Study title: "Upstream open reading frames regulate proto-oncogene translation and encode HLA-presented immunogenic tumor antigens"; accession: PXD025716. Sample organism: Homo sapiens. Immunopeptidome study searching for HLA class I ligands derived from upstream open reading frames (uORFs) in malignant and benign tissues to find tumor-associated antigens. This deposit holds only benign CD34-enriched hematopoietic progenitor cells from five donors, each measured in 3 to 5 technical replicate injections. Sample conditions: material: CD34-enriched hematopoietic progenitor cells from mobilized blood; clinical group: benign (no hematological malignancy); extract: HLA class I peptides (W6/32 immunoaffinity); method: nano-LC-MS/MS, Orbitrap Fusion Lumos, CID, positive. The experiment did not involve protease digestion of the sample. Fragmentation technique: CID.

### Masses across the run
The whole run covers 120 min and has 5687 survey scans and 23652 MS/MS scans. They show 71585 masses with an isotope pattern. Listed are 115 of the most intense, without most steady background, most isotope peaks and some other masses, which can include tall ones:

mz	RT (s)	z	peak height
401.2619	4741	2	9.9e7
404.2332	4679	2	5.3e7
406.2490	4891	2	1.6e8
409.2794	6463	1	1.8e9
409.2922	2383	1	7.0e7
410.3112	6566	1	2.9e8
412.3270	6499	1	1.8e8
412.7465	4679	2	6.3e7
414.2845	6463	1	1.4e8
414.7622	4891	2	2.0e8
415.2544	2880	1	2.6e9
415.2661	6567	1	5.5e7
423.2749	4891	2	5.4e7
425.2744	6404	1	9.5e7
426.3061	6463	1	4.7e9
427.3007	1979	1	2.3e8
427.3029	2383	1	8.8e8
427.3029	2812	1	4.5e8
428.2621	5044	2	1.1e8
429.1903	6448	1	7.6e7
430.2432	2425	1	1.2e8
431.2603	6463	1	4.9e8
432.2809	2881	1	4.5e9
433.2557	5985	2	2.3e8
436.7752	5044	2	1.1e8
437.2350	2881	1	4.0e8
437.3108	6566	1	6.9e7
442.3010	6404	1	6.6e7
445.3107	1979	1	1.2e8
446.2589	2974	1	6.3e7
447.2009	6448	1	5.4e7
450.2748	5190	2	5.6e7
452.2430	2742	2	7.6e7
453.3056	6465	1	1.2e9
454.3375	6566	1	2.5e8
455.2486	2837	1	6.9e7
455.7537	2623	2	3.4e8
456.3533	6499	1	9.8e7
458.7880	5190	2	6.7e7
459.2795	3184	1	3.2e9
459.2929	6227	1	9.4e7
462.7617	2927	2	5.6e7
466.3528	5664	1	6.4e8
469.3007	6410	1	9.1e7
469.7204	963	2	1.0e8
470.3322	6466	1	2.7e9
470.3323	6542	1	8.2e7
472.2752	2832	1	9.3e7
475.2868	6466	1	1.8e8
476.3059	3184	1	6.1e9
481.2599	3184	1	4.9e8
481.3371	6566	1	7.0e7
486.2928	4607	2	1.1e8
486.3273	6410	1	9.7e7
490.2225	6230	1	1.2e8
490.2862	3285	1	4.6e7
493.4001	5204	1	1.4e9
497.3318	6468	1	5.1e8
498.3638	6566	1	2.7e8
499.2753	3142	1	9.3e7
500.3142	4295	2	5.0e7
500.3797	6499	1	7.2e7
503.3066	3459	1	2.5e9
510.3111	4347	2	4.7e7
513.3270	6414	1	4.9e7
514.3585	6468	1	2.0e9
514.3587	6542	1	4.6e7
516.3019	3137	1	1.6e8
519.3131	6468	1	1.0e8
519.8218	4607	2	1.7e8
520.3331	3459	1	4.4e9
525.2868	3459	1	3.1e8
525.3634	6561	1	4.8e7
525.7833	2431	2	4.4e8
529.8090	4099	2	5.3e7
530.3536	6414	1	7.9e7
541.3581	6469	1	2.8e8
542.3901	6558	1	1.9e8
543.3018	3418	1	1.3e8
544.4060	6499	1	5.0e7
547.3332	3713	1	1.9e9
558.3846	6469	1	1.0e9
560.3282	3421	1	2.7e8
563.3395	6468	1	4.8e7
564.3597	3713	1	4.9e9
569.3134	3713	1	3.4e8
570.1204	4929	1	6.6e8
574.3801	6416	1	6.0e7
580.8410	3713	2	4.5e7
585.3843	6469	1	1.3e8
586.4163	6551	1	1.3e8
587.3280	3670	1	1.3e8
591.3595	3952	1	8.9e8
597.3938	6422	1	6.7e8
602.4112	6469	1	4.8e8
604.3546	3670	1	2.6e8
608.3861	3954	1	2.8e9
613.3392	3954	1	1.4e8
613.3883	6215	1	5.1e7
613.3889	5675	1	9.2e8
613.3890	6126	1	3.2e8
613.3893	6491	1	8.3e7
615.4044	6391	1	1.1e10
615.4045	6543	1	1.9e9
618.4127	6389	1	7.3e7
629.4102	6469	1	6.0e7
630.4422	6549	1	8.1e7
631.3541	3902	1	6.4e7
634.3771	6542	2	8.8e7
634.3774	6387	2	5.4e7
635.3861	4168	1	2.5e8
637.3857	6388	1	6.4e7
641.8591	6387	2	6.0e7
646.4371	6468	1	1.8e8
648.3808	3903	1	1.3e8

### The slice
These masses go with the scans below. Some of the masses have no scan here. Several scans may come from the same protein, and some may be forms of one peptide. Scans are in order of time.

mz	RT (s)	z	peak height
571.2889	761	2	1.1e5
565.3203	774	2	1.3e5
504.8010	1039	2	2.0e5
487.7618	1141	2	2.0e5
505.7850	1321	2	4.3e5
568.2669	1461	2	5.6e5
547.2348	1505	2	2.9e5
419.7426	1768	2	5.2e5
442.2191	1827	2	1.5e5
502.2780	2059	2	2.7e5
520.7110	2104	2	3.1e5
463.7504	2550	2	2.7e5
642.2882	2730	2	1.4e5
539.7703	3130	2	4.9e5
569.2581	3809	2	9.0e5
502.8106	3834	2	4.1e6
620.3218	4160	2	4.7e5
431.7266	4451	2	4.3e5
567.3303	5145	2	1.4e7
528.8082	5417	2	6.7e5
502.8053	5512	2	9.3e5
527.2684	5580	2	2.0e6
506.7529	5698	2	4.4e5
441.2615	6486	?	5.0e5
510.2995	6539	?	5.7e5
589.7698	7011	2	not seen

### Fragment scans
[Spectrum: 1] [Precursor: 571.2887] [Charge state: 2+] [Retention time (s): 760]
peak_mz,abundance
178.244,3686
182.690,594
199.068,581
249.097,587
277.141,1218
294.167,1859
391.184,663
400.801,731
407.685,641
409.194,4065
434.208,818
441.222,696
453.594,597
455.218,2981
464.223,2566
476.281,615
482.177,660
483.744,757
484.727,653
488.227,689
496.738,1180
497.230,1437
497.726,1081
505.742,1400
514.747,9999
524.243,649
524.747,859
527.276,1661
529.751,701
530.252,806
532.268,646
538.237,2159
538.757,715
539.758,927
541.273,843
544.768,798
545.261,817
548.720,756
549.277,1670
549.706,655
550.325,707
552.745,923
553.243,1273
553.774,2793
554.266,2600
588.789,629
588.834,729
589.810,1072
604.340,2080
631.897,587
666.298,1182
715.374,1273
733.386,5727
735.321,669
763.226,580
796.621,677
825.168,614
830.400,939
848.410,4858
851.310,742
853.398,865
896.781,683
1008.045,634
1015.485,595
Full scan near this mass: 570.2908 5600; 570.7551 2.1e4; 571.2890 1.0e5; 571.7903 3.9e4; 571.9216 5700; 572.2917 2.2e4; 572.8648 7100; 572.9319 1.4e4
Shortlist:
- HRDEQSRTL - 99%
Explained peaks:
b(2)-NH3	277.14
b(2)	294.17
b(3)-H2O	391.18
b(3)	409.19
b(7)^2	455.22
y(4)	476.28
b(8)-H2O^2	496.74
b(8)-NH3^2	497.23
b(8)^2	505.74
b(4)	538.24
y(5)	604.34
b(5)	666.30
y(6)-H2O	715.37
y(6)	733.39
b(6)-H2O	735.32
y(7)-H2O	830.40
y(7)	848.41

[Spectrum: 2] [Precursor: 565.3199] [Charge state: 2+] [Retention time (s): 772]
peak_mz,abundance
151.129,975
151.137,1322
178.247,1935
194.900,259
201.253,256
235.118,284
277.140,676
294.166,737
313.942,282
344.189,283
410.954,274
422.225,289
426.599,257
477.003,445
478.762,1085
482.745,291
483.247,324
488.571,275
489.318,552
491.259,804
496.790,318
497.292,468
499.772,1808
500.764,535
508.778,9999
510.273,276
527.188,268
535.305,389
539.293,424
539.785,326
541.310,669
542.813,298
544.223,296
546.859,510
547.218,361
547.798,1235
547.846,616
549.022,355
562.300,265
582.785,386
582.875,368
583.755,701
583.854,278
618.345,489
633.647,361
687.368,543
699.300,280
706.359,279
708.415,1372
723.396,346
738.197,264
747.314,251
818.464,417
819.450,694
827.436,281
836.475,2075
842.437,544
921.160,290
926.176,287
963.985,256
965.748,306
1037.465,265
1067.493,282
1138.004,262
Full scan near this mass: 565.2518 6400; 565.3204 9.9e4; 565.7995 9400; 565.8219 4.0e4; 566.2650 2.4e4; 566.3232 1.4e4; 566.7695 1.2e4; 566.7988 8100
Shortlist:
- HRQPVSHRL - 99%
Explained peaks:
b(2)-NH3	277.14
b(2)	294.17
b(6)-H2O^2	344.19
b(3)	422.23
b(8)-NH3^2	491.26
y(8)^2	496.79
b(8)^2	499.77
b(5)	618.35
b(6)-H2O	687.37
y(6)	708.42
y(7)-H2O	818.46
y(7)-NH3	819.45
y(7)	836.48
b(7)	842.44

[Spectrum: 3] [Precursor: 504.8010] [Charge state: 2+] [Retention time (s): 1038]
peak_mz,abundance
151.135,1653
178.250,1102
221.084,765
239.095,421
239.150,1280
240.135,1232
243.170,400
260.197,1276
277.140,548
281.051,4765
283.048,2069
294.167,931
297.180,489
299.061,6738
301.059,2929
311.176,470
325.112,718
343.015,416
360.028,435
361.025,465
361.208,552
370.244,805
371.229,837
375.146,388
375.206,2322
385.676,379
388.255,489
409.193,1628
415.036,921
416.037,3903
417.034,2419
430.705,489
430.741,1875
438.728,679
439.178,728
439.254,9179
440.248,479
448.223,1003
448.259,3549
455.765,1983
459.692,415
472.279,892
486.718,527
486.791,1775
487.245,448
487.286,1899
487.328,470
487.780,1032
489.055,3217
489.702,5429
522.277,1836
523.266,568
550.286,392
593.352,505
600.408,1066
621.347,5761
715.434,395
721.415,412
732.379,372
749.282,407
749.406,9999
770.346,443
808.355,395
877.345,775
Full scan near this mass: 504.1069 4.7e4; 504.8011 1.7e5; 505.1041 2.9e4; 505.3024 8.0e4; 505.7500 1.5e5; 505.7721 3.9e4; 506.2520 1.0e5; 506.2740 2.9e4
Shortlist:
- HRDIVQKL - 99%
Explained peaks:
y(2)-NH3	243.17
y(2)	260.20
b(2)-NH3	277.14
b(2)	294.17
b(5)^2	311.18
y(3)-H2O	370.24
y(3)-NH3	371.23
b(6)^2	375.21
y(3)	388.26
b(3)	409.19
b(7)-NH3^2	430.74
b(7)^2	439.25
y(4)	487.33
b(4)	522.28
a(5)	593.35
y(5)	600.41
b(5)	621.35
y(6)	715.43
a(6)	721.42
b(6)-NH3	732.38
b(6)	749.41

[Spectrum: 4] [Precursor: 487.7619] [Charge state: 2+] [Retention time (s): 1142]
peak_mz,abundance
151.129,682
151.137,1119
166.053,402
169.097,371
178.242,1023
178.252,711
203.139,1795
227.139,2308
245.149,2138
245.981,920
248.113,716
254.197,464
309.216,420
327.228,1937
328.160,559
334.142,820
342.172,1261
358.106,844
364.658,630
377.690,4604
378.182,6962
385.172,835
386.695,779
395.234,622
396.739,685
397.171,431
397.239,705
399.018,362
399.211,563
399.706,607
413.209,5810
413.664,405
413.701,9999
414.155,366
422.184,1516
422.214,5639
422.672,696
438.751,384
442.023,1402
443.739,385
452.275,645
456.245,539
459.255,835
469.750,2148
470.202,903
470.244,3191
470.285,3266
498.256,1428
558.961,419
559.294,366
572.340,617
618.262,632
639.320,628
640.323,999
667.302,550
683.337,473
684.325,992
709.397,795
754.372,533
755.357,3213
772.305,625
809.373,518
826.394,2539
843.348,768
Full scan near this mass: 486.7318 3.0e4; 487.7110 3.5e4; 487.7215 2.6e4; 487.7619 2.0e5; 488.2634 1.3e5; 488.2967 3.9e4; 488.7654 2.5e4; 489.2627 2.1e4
Shortlist:
- QHHLGQAAL - 99%
Explained peaks:
y(2)	203.14
b(2)-H2O	248.11
int(GQAA)	328.16
b(6)-H2O^2	342.17
b(7)-H2O^2	377.69
b(7)-NH3^2	378.18
b(3)-H2O	385.17
b(7)^2	386.70
b(8)-H2O^2	413.21
b(8)-NH3^2	413.70
b(8)^2	422.21
y(5)	459.26
b(4)-H2O	498.26
y(6)	572.34
b(6)-H2O	683.34
b(6)-NH3	684.33
y(7)	709.40
b(7)-H2O	754.37
b(7)-NH3	755.36
b(8)-NH3	826.39

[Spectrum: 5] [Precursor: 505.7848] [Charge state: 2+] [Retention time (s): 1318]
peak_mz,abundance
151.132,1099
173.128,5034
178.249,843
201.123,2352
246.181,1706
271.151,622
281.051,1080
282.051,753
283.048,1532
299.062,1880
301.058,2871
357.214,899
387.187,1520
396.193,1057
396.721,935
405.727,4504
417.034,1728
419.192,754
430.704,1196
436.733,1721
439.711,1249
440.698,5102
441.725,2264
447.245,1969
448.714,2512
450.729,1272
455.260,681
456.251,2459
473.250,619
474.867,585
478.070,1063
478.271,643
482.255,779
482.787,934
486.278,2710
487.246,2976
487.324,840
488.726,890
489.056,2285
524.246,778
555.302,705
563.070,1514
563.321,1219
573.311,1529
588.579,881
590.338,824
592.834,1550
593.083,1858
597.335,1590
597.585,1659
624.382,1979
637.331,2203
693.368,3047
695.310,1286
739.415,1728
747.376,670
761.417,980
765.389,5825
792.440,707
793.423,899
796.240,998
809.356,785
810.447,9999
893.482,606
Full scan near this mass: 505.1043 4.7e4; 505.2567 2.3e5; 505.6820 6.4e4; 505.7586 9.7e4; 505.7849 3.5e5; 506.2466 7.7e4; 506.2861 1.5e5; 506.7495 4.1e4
Shortlist:
- TVADHIQKV - 99%
Explained peaks:
a(2)	173.13
b(2)	201.12
y(2)	246.18
y(3)-NH3	357.21
b(4)	387.19
y(7)-H2O^2	396.72
y(7)^2	405.73
b(8)^2	447.25
y(8)^2	455.26
y(4)	487.32
b(5)	524.25
y(5)	624.38
b(6)	637.33
y(6)	739.42
b(7)-H2O	747.38
b(7)	765.39
y(7)-H2O	792.44
y(7)-NH3	793.42
y(7)	810.45
b(8)	893.48

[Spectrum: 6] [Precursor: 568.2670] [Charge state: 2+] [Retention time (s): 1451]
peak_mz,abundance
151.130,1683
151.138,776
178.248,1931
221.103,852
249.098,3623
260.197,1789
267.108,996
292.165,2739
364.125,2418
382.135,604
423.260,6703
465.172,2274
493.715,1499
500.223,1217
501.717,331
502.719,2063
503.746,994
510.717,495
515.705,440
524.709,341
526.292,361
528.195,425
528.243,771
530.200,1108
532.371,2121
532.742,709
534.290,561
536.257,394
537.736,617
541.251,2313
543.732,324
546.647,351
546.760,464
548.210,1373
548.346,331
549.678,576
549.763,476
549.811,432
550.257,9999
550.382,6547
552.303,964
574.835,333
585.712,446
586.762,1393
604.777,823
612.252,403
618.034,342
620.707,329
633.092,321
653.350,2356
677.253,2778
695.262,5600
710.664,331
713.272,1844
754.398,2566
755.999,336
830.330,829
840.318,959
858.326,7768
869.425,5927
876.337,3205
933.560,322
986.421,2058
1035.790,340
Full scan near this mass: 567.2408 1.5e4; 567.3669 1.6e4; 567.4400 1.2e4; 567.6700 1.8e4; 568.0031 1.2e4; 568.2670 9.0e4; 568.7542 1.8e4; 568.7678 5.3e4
Shortlist:
- EHDTTEYKL - 99%
Explained peaks:
b(2)-H2O	249.10
y(2)	260.20
b(2)	267.11
int(YK)	292.17
b(3)-H2O	364.13
b(3)	382.14
y(3)	423.26
b(4)-H2O	465.17
b(8)-H2O^2	493.72
b(8)^2	502.72
y(8)^2	503.75
y(4)-H2O	534.29
y(4)	552.30
y(5)	653.35
b(6)-H2O	695.26
b(6)	713.27
y(6)	754.40
b(7)-H2O	858.33
y(7)	869.43
b(7)	876.34
b(8)-H2O	986.42

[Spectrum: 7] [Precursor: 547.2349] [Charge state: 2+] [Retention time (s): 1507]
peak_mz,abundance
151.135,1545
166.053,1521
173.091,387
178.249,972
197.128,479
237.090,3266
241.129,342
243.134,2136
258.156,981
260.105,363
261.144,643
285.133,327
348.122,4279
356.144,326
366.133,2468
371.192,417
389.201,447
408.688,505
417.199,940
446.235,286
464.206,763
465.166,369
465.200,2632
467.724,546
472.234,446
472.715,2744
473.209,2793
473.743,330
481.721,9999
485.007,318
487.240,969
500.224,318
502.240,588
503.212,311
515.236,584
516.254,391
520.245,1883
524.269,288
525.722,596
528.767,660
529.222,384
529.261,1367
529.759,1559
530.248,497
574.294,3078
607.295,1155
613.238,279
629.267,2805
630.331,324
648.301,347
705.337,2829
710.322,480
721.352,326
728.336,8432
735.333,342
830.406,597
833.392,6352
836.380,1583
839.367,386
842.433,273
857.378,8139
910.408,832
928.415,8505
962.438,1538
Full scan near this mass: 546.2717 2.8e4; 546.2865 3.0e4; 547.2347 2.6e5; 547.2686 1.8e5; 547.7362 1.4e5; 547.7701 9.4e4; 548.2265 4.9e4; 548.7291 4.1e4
Shortlist:
- FHNTEVEAM(+15.99) - 99%
Explained peaks:
y(1)	166.05
y(2)-CH4SO	173.09
y(2)	237.09
b(2)	285.13
y(3)-H2O	348.12
y(3)	366.13
y(4)	465.20
b(4)	500.22
precursor-CH4SO^2	515.24
y(5)-CH4SO	530.25
b(5)	629.27
b(6)-H2O	710.32
b(6)	728.34
b(7)-H2O	839.37
b(7)	857.38
b(8)-H2O	910.41
b(8)	928.42
Another precursor seems to contribute: TRTSQMQEL, charge 2, m/z 547.27; its peaks: b(2) 258.16, y(2) 261.14, y(3) 389.20, b(4) 446.24, y(4) 520.25, b(5) 574.29, y(5) 648.30, b(6) 705.34, y(6) 735.33, b(7) 833.39, y(7) 836.38, b(8) 962.44

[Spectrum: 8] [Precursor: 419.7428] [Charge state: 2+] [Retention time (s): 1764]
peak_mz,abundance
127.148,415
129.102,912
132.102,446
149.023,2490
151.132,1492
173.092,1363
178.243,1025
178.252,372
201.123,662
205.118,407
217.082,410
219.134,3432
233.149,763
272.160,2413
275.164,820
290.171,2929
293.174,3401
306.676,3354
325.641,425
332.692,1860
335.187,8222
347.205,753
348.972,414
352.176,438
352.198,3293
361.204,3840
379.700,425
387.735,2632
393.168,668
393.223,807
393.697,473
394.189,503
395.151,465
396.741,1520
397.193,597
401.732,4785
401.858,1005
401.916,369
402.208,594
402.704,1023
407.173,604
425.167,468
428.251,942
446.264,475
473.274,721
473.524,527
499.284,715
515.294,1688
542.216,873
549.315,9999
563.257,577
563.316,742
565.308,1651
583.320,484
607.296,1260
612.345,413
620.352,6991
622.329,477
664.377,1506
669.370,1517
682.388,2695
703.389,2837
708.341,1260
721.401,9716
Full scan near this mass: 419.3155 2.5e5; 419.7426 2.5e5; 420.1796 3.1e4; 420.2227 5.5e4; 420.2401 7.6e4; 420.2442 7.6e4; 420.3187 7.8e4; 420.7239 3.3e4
Shortlist:
- GVVHGVATV - 99%
Explained peaks:
a(2)	129.10
int(AT)	173.09
y(2)-H2O	201.12
y(2)	219.13
y(3)-H2O	272.16
b(6)^2	275.16
y(3)	290.17
y(7)-H2O^2	332.69
b(8)-H2O^2	352.20
b(8)^2	361.20
b(4)	393.22
y(5)-H2O	428.25
y(5)	446.26
b(6)	549.32
y(6)-H2O	565.31
y(6)	583.32
b(7)	620.35
y(7)-H2O	664.38
y(7)	682.39
b(8)-H2O	703.39
b(8)	721.40

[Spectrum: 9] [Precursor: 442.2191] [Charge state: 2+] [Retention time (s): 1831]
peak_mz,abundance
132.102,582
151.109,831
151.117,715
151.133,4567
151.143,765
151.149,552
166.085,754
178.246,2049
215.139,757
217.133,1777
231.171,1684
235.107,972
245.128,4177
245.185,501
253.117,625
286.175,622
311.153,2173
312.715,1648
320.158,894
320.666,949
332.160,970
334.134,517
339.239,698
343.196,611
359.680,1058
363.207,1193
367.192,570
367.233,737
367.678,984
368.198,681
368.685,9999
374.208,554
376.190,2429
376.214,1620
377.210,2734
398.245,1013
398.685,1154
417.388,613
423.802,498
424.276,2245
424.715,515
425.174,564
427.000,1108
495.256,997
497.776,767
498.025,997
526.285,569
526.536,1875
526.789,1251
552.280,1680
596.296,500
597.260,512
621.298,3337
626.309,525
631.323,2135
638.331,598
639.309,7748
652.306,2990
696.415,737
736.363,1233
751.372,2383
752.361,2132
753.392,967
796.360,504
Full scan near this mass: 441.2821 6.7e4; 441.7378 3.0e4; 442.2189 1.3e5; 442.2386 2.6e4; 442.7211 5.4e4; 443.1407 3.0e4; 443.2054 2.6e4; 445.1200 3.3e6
Shortlist:
- FPSGGGKSF - 99%
Explained peaks:
y(1)	166.09
a(2)	217.13
y(2)-H2O	235.11
b(2)	245.13
y(2)	253.12
y(7)-H2O^2	311.15
y(7)^2	320.16
b(3)	332.16
b(8)^2	359.68
y(3)-H2O	363.21
y(8)^2	368.69
y(5)	495.26
y(6)	552.28
y(7)-H2O	621.30
b(7)	631.32
y(7)	639.31
y(8)	736.36

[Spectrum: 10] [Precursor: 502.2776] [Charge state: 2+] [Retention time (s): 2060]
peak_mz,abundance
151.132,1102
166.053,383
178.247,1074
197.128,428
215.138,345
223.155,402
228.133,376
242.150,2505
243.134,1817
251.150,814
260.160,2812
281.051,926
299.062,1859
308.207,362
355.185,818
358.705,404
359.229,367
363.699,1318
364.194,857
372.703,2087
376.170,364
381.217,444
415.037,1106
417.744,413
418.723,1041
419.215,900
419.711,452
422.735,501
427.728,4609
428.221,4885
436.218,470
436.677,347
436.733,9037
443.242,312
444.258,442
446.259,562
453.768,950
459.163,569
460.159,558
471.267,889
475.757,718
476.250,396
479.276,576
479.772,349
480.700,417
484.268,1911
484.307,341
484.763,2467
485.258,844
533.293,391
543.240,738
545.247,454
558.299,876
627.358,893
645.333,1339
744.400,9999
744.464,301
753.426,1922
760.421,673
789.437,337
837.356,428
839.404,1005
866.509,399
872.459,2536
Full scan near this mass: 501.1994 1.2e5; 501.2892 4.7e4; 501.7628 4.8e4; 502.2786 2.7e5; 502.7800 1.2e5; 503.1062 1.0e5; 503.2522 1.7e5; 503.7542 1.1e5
Shortlist:
- SRLNSSVQL - 90%
Explained peaks:
int(LN)	228.13
y(2)-H2O	242.15
y(2)-NH3	243.13
y(2)	260.16
y(3)	359.23
b(7)-H2O^2	363.70
b(7)-NH3^2	364.19
b(7)^2	372.70
b(8)-H2O^2	427.73
b(8)-NH3^2	428.22
b(8)^2	436.73
y(4)	446.26
b(4)	471.27
y(5)	533.29
b(5)	558.30
b(6)	645.33
b(7)	744.40
y(7)	760.42
b(8)	872.46

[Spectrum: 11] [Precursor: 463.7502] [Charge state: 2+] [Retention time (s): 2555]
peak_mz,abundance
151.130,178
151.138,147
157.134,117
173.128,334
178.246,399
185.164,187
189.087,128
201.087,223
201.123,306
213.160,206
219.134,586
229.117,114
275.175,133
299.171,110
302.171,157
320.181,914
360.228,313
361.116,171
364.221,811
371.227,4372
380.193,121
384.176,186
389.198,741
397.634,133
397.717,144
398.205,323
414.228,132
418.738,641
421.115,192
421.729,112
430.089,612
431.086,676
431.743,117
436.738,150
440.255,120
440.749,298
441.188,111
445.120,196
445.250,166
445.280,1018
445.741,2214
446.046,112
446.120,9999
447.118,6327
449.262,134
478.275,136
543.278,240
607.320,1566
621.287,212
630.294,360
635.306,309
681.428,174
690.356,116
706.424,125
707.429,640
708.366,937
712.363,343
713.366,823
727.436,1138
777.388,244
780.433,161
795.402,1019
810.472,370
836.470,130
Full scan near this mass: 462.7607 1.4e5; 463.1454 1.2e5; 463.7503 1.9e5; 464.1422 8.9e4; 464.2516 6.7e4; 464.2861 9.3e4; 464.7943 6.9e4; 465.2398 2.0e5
Shortlist:
- AHLDAVTSL - 85%
Explained peaks:
y(2)-H2O	201.12
y(2)	219.13
y(3)-H2O	302.17
y(3)	320.18
b(8)-H2O^2	389.20
b(8)^2	398.21
b(6)	607.32
b(7)-H2O	690.36
b(7)	708.37
b(8)-H2O	777.39
b(8)	795.40

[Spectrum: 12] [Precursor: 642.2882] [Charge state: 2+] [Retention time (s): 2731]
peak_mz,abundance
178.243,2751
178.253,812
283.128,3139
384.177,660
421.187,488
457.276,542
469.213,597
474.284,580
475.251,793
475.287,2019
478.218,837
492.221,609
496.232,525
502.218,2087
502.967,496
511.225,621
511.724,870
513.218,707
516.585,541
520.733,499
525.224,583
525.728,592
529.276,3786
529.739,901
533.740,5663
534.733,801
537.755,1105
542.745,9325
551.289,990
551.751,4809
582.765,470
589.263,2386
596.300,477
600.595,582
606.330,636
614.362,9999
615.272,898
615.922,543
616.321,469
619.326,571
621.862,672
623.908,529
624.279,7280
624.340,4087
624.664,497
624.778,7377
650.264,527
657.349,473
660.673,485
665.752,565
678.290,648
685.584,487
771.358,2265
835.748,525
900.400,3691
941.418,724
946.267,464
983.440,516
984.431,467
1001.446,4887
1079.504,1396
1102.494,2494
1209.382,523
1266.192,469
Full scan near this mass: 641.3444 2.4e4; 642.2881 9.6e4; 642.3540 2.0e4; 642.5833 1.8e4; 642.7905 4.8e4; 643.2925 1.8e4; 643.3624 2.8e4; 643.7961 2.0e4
Shortlist:
- FPHNFQETTY - 99%
Explained peaks:
y(2)	283.13
y(3)	384.18
b(4)-H2O	478.22
b(8)-H2O^2	492.22
b(4)	496.23
y(8)-H2O^2	511.23
y(4)	513.22
b(9)-H2O^2	542.75
b(9)^2	551.75
b(6)	771.36
b(7)	900.40
b(8)-H2O	983.44
b(8)	1001.45
b(9)	1102.49

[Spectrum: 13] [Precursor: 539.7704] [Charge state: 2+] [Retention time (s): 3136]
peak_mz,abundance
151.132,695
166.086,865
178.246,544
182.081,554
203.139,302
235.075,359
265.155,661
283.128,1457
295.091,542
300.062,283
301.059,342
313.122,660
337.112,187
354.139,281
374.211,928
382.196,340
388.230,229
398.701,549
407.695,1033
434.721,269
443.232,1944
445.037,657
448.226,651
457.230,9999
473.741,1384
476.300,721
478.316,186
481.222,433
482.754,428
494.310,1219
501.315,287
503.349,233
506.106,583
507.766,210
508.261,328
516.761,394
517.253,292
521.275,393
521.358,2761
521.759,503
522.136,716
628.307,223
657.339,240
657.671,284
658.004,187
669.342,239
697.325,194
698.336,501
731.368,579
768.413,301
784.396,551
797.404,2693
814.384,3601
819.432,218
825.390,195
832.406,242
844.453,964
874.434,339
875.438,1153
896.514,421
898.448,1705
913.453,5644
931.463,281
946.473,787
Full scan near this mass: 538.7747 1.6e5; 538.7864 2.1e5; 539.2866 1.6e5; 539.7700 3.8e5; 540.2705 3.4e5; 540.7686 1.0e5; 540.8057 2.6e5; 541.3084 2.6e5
Shortlist:
- RPETGSWVF - 98%
Explained peaks:
y(1)	166.09
y(2)	265.16
b(7)^2	407.70
b(8)-H2O^2	448.23
b(8)^2	457.23
b(6)	628.31
b(7)	814.38
b(8)	913.45

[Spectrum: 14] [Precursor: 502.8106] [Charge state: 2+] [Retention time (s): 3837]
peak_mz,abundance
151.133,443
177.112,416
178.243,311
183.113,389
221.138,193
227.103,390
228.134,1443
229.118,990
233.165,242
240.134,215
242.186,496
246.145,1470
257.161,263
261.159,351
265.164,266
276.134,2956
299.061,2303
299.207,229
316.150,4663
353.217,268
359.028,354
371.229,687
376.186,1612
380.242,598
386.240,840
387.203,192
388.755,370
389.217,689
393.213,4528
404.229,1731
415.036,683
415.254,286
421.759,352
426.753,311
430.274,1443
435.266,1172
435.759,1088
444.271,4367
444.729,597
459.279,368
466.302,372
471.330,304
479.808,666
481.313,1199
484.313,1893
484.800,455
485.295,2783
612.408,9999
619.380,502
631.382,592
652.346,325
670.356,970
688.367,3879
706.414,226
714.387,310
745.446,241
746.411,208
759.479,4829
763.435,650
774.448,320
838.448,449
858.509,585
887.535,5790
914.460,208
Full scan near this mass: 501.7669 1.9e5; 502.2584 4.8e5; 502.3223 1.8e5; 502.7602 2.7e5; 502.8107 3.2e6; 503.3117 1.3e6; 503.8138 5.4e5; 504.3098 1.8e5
Shortlist:
- KIGSIIFQV - 99%
Explained peaks:
y(2)-H2O	228.13
y(2)-NH3	229.12
int(IF-CO)	233.17
b(2)	242.19
y(2)	246.15
int(IF)	261.16
int(FQ)	276.13
b(3)	299.21
int(IGSI)	371.23
y(3)-NH3	376.19
b(7)^2	380.24
b(4)	386.24
int(IFQ)	389.22
y(3)	393.21
b(8)-H2O^2	435.27
b(8)-NH3^2	435.76
b(8)^2	444.27
b(5)-H2O	481.31
b(6)	612.41
y(5)	619.38
y(6)	706.41
y(7)-NH3	746.41
b(7)	759.48
y(7)	763.44
y(8)-H2O	858.51
b(8)	887.54

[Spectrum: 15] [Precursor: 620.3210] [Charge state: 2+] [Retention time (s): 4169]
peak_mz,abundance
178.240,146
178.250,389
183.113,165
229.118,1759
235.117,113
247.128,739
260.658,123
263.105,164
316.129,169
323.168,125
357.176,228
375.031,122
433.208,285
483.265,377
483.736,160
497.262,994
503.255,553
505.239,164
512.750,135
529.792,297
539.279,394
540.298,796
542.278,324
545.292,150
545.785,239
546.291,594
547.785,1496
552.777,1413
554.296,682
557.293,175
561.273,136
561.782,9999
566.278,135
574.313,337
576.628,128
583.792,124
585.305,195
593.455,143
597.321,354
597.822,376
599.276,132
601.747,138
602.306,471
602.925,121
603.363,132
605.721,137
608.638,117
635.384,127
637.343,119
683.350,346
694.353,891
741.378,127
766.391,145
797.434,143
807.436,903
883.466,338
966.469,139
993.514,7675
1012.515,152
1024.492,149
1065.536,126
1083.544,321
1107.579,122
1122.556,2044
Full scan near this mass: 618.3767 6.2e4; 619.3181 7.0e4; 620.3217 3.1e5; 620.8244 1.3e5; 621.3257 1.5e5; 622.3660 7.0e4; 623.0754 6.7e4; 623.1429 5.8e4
Shortlist:
- GVAESIHLWEV - 99%
Explained peaks:
y(2)-H2O	229.12
y(2)	247.13
int(WE)	316.13
b(4)	357.18
y(3)	433.21
b(9)^2	497.26
b(6)-H2O	539.28
y(9)^2	542.28
y(4)	546.29
b(10)-H2O^2	552.78
b(6)	557.29
b(10)^2	561.78
y(5)	683.35
b(7)	694.35
b(8)	807.44
y(7)	883.47
b(9)	993.51
y(8)	1012.52
y(9)-H2O	1065.54
y(9)	1083.54
b(10)	1122.56

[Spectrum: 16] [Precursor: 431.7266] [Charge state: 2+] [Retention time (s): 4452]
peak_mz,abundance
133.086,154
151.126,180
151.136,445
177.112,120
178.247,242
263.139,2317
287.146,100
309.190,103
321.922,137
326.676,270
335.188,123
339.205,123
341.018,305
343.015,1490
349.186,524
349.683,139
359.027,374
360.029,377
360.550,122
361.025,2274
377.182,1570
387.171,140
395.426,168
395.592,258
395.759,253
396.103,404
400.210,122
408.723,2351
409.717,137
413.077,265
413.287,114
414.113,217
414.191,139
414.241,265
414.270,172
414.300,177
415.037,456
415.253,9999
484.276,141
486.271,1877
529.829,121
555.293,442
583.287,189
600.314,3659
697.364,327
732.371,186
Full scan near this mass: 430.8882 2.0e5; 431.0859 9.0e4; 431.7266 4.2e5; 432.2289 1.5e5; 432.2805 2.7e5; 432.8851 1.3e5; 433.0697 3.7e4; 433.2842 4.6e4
Shortlist:
- PFGALNPF - 45%
- FPLGANPF - 15%
The fragments do not clearly separate these candidates.
Explained peaks for the first candidate:
y(2)	263.14
y(3)	377.18
b(5)	486.27
b(6)-NH3	583.29
b(6)	600.31
b(7)	697.36

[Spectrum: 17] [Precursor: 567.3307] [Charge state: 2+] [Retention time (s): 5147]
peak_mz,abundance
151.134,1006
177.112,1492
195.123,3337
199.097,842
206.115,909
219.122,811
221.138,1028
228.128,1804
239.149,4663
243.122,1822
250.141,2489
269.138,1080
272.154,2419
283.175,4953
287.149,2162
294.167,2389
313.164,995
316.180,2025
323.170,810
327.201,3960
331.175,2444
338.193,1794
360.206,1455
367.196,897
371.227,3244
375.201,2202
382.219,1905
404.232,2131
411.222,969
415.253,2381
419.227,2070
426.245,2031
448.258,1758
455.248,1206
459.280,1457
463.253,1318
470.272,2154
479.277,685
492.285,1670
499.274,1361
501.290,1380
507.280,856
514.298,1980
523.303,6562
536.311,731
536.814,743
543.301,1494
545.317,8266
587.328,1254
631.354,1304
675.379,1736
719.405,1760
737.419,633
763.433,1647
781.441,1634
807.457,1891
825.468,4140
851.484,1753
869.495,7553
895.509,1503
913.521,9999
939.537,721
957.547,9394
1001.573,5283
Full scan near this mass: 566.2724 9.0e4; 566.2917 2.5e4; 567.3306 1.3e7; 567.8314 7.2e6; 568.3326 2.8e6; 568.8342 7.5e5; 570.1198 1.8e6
Shortlist: no confident match

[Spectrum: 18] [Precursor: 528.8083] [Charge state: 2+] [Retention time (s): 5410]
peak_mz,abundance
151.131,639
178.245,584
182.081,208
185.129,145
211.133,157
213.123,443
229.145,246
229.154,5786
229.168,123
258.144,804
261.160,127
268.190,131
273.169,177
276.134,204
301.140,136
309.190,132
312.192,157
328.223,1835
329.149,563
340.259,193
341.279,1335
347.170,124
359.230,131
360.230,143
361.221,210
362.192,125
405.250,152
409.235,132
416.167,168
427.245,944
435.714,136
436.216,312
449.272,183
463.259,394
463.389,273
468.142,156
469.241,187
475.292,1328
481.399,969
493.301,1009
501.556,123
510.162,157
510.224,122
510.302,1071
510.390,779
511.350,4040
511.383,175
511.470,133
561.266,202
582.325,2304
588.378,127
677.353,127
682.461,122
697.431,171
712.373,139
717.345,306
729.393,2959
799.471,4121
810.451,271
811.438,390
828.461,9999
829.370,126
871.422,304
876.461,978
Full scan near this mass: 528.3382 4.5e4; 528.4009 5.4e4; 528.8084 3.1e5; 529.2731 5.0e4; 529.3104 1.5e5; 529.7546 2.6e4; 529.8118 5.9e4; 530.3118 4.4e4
Shortlist:
- SAVPNLFVPL - 99%
Explained peaks:
y(2)	229.15
b(3)	258.14
int(LF)	261.16
y(3)	328.22
int(LFV)	360.23
b(5)	469.24
y(4)	475.29
b(6)	582.33
y(5)	588.38
b(7)-NH3	712.37
b(7)	729.39
y(7)	799.47
b(8)-H2O	810.45
b(8)-NH3	811.44
b(8)	828.46

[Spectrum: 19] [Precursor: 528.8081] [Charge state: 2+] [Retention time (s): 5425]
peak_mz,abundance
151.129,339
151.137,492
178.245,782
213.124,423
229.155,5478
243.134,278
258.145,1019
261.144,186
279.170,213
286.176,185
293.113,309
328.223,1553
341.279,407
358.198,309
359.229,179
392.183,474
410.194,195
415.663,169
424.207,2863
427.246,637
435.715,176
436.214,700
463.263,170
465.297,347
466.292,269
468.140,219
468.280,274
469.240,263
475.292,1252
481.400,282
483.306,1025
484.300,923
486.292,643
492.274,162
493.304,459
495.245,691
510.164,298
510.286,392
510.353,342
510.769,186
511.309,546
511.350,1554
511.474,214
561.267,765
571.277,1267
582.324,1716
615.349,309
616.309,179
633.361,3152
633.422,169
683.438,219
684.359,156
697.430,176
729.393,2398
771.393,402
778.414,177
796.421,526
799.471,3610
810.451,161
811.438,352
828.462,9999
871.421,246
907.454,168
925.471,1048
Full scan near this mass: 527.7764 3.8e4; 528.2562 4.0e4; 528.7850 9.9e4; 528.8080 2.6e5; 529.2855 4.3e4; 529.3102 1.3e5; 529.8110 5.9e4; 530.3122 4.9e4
Same precursor as scan 18 and at about the same time. Recurring here: scan 18's b(5), b(6), b(7), b(8), y(2), y(3), y(4) and y(7).
Shortlist:
- SAVPNLFVPL - 99%
Explained peaks:
y(2)	229.16
b(3)	258.15
y(3)	328.22
b(5)	469.24
y(4)	475.29
b(6)	582.32
b(7)	729.39
y(7)	799.47
b(8)-H2O	810.45
b(8)-NH3	811.44
b(8)	828.46
Another precursor seems to contribute: TAISLFYEL, charge 2, m/z 528.78; its peaks: y(2) 261.14, b(3) 286.18, y(3) 424.21, b(5) 486.29, y(4) 571.28, b(6) 633.36, y(5) 684.36, y(6) 771.39, b(7) 796.42, b(8) 925.47

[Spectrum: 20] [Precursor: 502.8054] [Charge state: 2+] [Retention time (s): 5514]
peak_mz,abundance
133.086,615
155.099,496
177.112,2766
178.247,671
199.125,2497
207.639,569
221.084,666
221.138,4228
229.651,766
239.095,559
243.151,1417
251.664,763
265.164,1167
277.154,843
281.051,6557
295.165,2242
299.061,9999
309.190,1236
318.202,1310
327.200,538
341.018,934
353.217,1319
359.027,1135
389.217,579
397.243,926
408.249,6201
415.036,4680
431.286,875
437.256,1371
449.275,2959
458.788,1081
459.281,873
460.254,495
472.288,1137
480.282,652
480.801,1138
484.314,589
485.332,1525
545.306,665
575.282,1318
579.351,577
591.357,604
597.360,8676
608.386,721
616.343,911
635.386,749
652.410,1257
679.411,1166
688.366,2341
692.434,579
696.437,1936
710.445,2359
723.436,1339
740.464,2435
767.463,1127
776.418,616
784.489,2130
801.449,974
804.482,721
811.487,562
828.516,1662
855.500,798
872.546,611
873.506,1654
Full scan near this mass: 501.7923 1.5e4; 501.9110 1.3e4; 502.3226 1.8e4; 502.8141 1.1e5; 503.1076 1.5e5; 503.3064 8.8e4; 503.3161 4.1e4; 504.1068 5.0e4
Shortlist:
- SISPIVLYL - 99%
Explained peaks:
y(2)-H2O	277.15
y(2)	295.17
int(SPIV)	397.24
y(3)	408.25
b(5)-H2O	480.28
b(6)-H2O	579.35
b(6)	597.36
b(7)-H2O	692.43
b(7)	710.45
y(7)	804.48
b(8)-H2O	855.50
b(8)	873.51

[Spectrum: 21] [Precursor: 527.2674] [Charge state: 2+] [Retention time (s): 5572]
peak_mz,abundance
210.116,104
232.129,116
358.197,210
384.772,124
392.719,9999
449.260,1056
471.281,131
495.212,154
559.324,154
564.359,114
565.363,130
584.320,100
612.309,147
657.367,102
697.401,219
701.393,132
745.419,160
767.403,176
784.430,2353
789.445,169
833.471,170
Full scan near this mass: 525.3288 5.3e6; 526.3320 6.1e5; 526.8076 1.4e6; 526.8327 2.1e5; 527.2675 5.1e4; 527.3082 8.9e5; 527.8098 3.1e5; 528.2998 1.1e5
Shortlist:
- NLIAFTM(+15.99)DL - 60%
Explained peaks:
y(4)	495.21
b(5)	559.32

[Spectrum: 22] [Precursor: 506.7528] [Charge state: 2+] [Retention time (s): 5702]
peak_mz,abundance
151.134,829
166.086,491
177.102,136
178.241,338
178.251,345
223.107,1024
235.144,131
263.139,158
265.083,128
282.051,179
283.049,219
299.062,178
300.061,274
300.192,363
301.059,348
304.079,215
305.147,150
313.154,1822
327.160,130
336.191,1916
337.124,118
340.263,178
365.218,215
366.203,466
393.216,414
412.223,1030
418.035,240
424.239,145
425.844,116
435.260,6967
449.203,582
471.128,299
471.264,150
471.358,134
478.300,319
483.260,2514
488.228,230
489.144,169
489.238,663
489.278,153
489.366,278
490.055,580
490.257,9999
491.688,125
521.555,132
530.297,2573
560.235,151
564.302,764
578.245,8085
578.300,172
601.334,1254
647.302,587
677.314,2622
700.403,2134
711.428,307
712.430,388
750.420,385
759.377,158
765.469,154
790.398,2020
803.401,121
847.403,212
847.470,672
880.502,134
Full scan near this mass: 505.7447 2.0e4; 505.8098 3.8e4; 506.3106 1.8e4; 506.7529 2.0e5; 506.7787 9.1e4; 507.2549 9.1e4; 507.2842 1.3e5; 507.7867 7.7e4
Shortlist:
- DGYLEVIGF - 60%
- DGYIEVIGF - 40%
I/L variants: identical fragment masses.
Explained peaks for the first candidate:
y(1)	166.09
y(2)	223.11
y(3)	336.19
y(4)	435.26
b(4)	449.20
b(5)-H2O	560.24
y(5)	564.30
b(5)	578.25
b(6)	677.31
b(7)	790.40

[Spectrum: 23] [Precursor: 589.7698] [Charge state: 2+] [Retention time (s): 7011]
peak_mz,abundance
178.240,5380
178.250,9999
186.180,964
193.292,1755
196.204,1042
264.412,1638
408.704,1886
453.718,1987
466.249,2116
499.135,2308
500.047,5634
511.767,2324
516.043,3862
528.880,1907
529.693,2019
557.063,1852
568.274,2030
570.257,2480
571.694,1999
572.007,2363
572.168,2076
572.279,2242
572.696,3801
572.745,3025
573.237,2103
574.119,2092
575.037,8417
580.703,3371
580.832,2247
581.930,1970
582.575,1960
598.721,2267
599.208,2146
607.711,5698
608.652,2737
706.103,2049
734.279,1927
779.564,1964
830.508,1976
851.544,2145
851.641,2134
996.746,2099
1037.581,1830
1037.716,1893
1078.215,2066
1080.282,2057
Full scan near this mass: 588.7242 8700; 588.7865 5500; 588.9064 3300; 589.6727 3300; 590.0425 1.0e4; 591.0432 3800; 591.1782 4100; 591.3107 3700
Shortlist: none found

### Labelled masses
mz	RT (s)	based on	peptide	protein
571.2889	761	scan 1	HRDEQSRTL	DGKZ
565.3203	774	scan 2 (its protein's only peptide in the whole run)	HRQPVSHRL	PARP9 (rests on one peptide)
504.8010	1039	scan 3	HRDIVQKL	ILK
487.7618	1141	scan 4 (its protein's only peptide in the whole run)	QHHLGQAAL	MEF2A (rests on one peptide)
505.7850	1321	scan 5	TVADHIQKV	COPG1
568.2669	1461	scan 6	EHDTTEYKL	PTPN6
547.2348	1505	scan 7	FHNTEVEAM(+15.99)	CTR9
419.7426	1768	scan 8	GVVHGVATV	SNCA
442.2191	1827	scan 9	FPSGGGKSF	STRN3
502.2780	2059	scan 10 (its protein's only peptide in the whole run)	SRLNSSVQL	ARMCX3 (rests on one peptide)
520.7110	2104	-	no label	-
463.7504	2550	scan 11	AHLDAVTSL	STRN3
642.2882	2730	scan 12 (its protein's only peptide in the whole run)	FPHNFQETTY	RASGRP1 (rests on one peptide)
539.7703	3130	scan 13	RPETGSWVF	NUP98
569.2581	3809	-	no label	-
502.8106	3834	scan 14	KIGSIIFQV	PARP14
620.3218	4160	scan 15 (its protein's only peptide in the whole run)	GVAESIHLWEV	WDR18 (rests on one peptide)
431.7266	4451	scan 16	PFGALNPF (only a guess)	-
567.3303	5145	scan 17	probably a PEG-type polymer or detergent, one of a series with steps of C2H4O	-
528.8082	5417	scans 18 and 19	SAVPNLFVPL	ADD1
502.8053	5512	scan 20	SISPIVLYL	ORMDL2
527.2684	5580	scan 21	NLIAFTM(+15.99)DL (uncertain)	MED16, if the peptide is right
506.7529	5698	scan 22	DGYLEVIGF (I or L uncertain)	DGKZ (or a close relative)
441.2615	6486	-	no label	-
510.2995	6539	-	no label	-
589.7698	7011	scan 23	no label	-

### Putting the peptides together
- Scans 1 and 22: 2 peptides of Diacylglycerol kinase zeta (DGKZ, Q13574). These scans cover residues 556-564 and 818-826 of its 928 residues. 1 of the peptides could also come from a close relative.
- Scans 9 and 11: 2 peptides of Striatin-3 (STRN3, Q13033). These scans cover residues 419-427 and 721-729 of its 797 residues.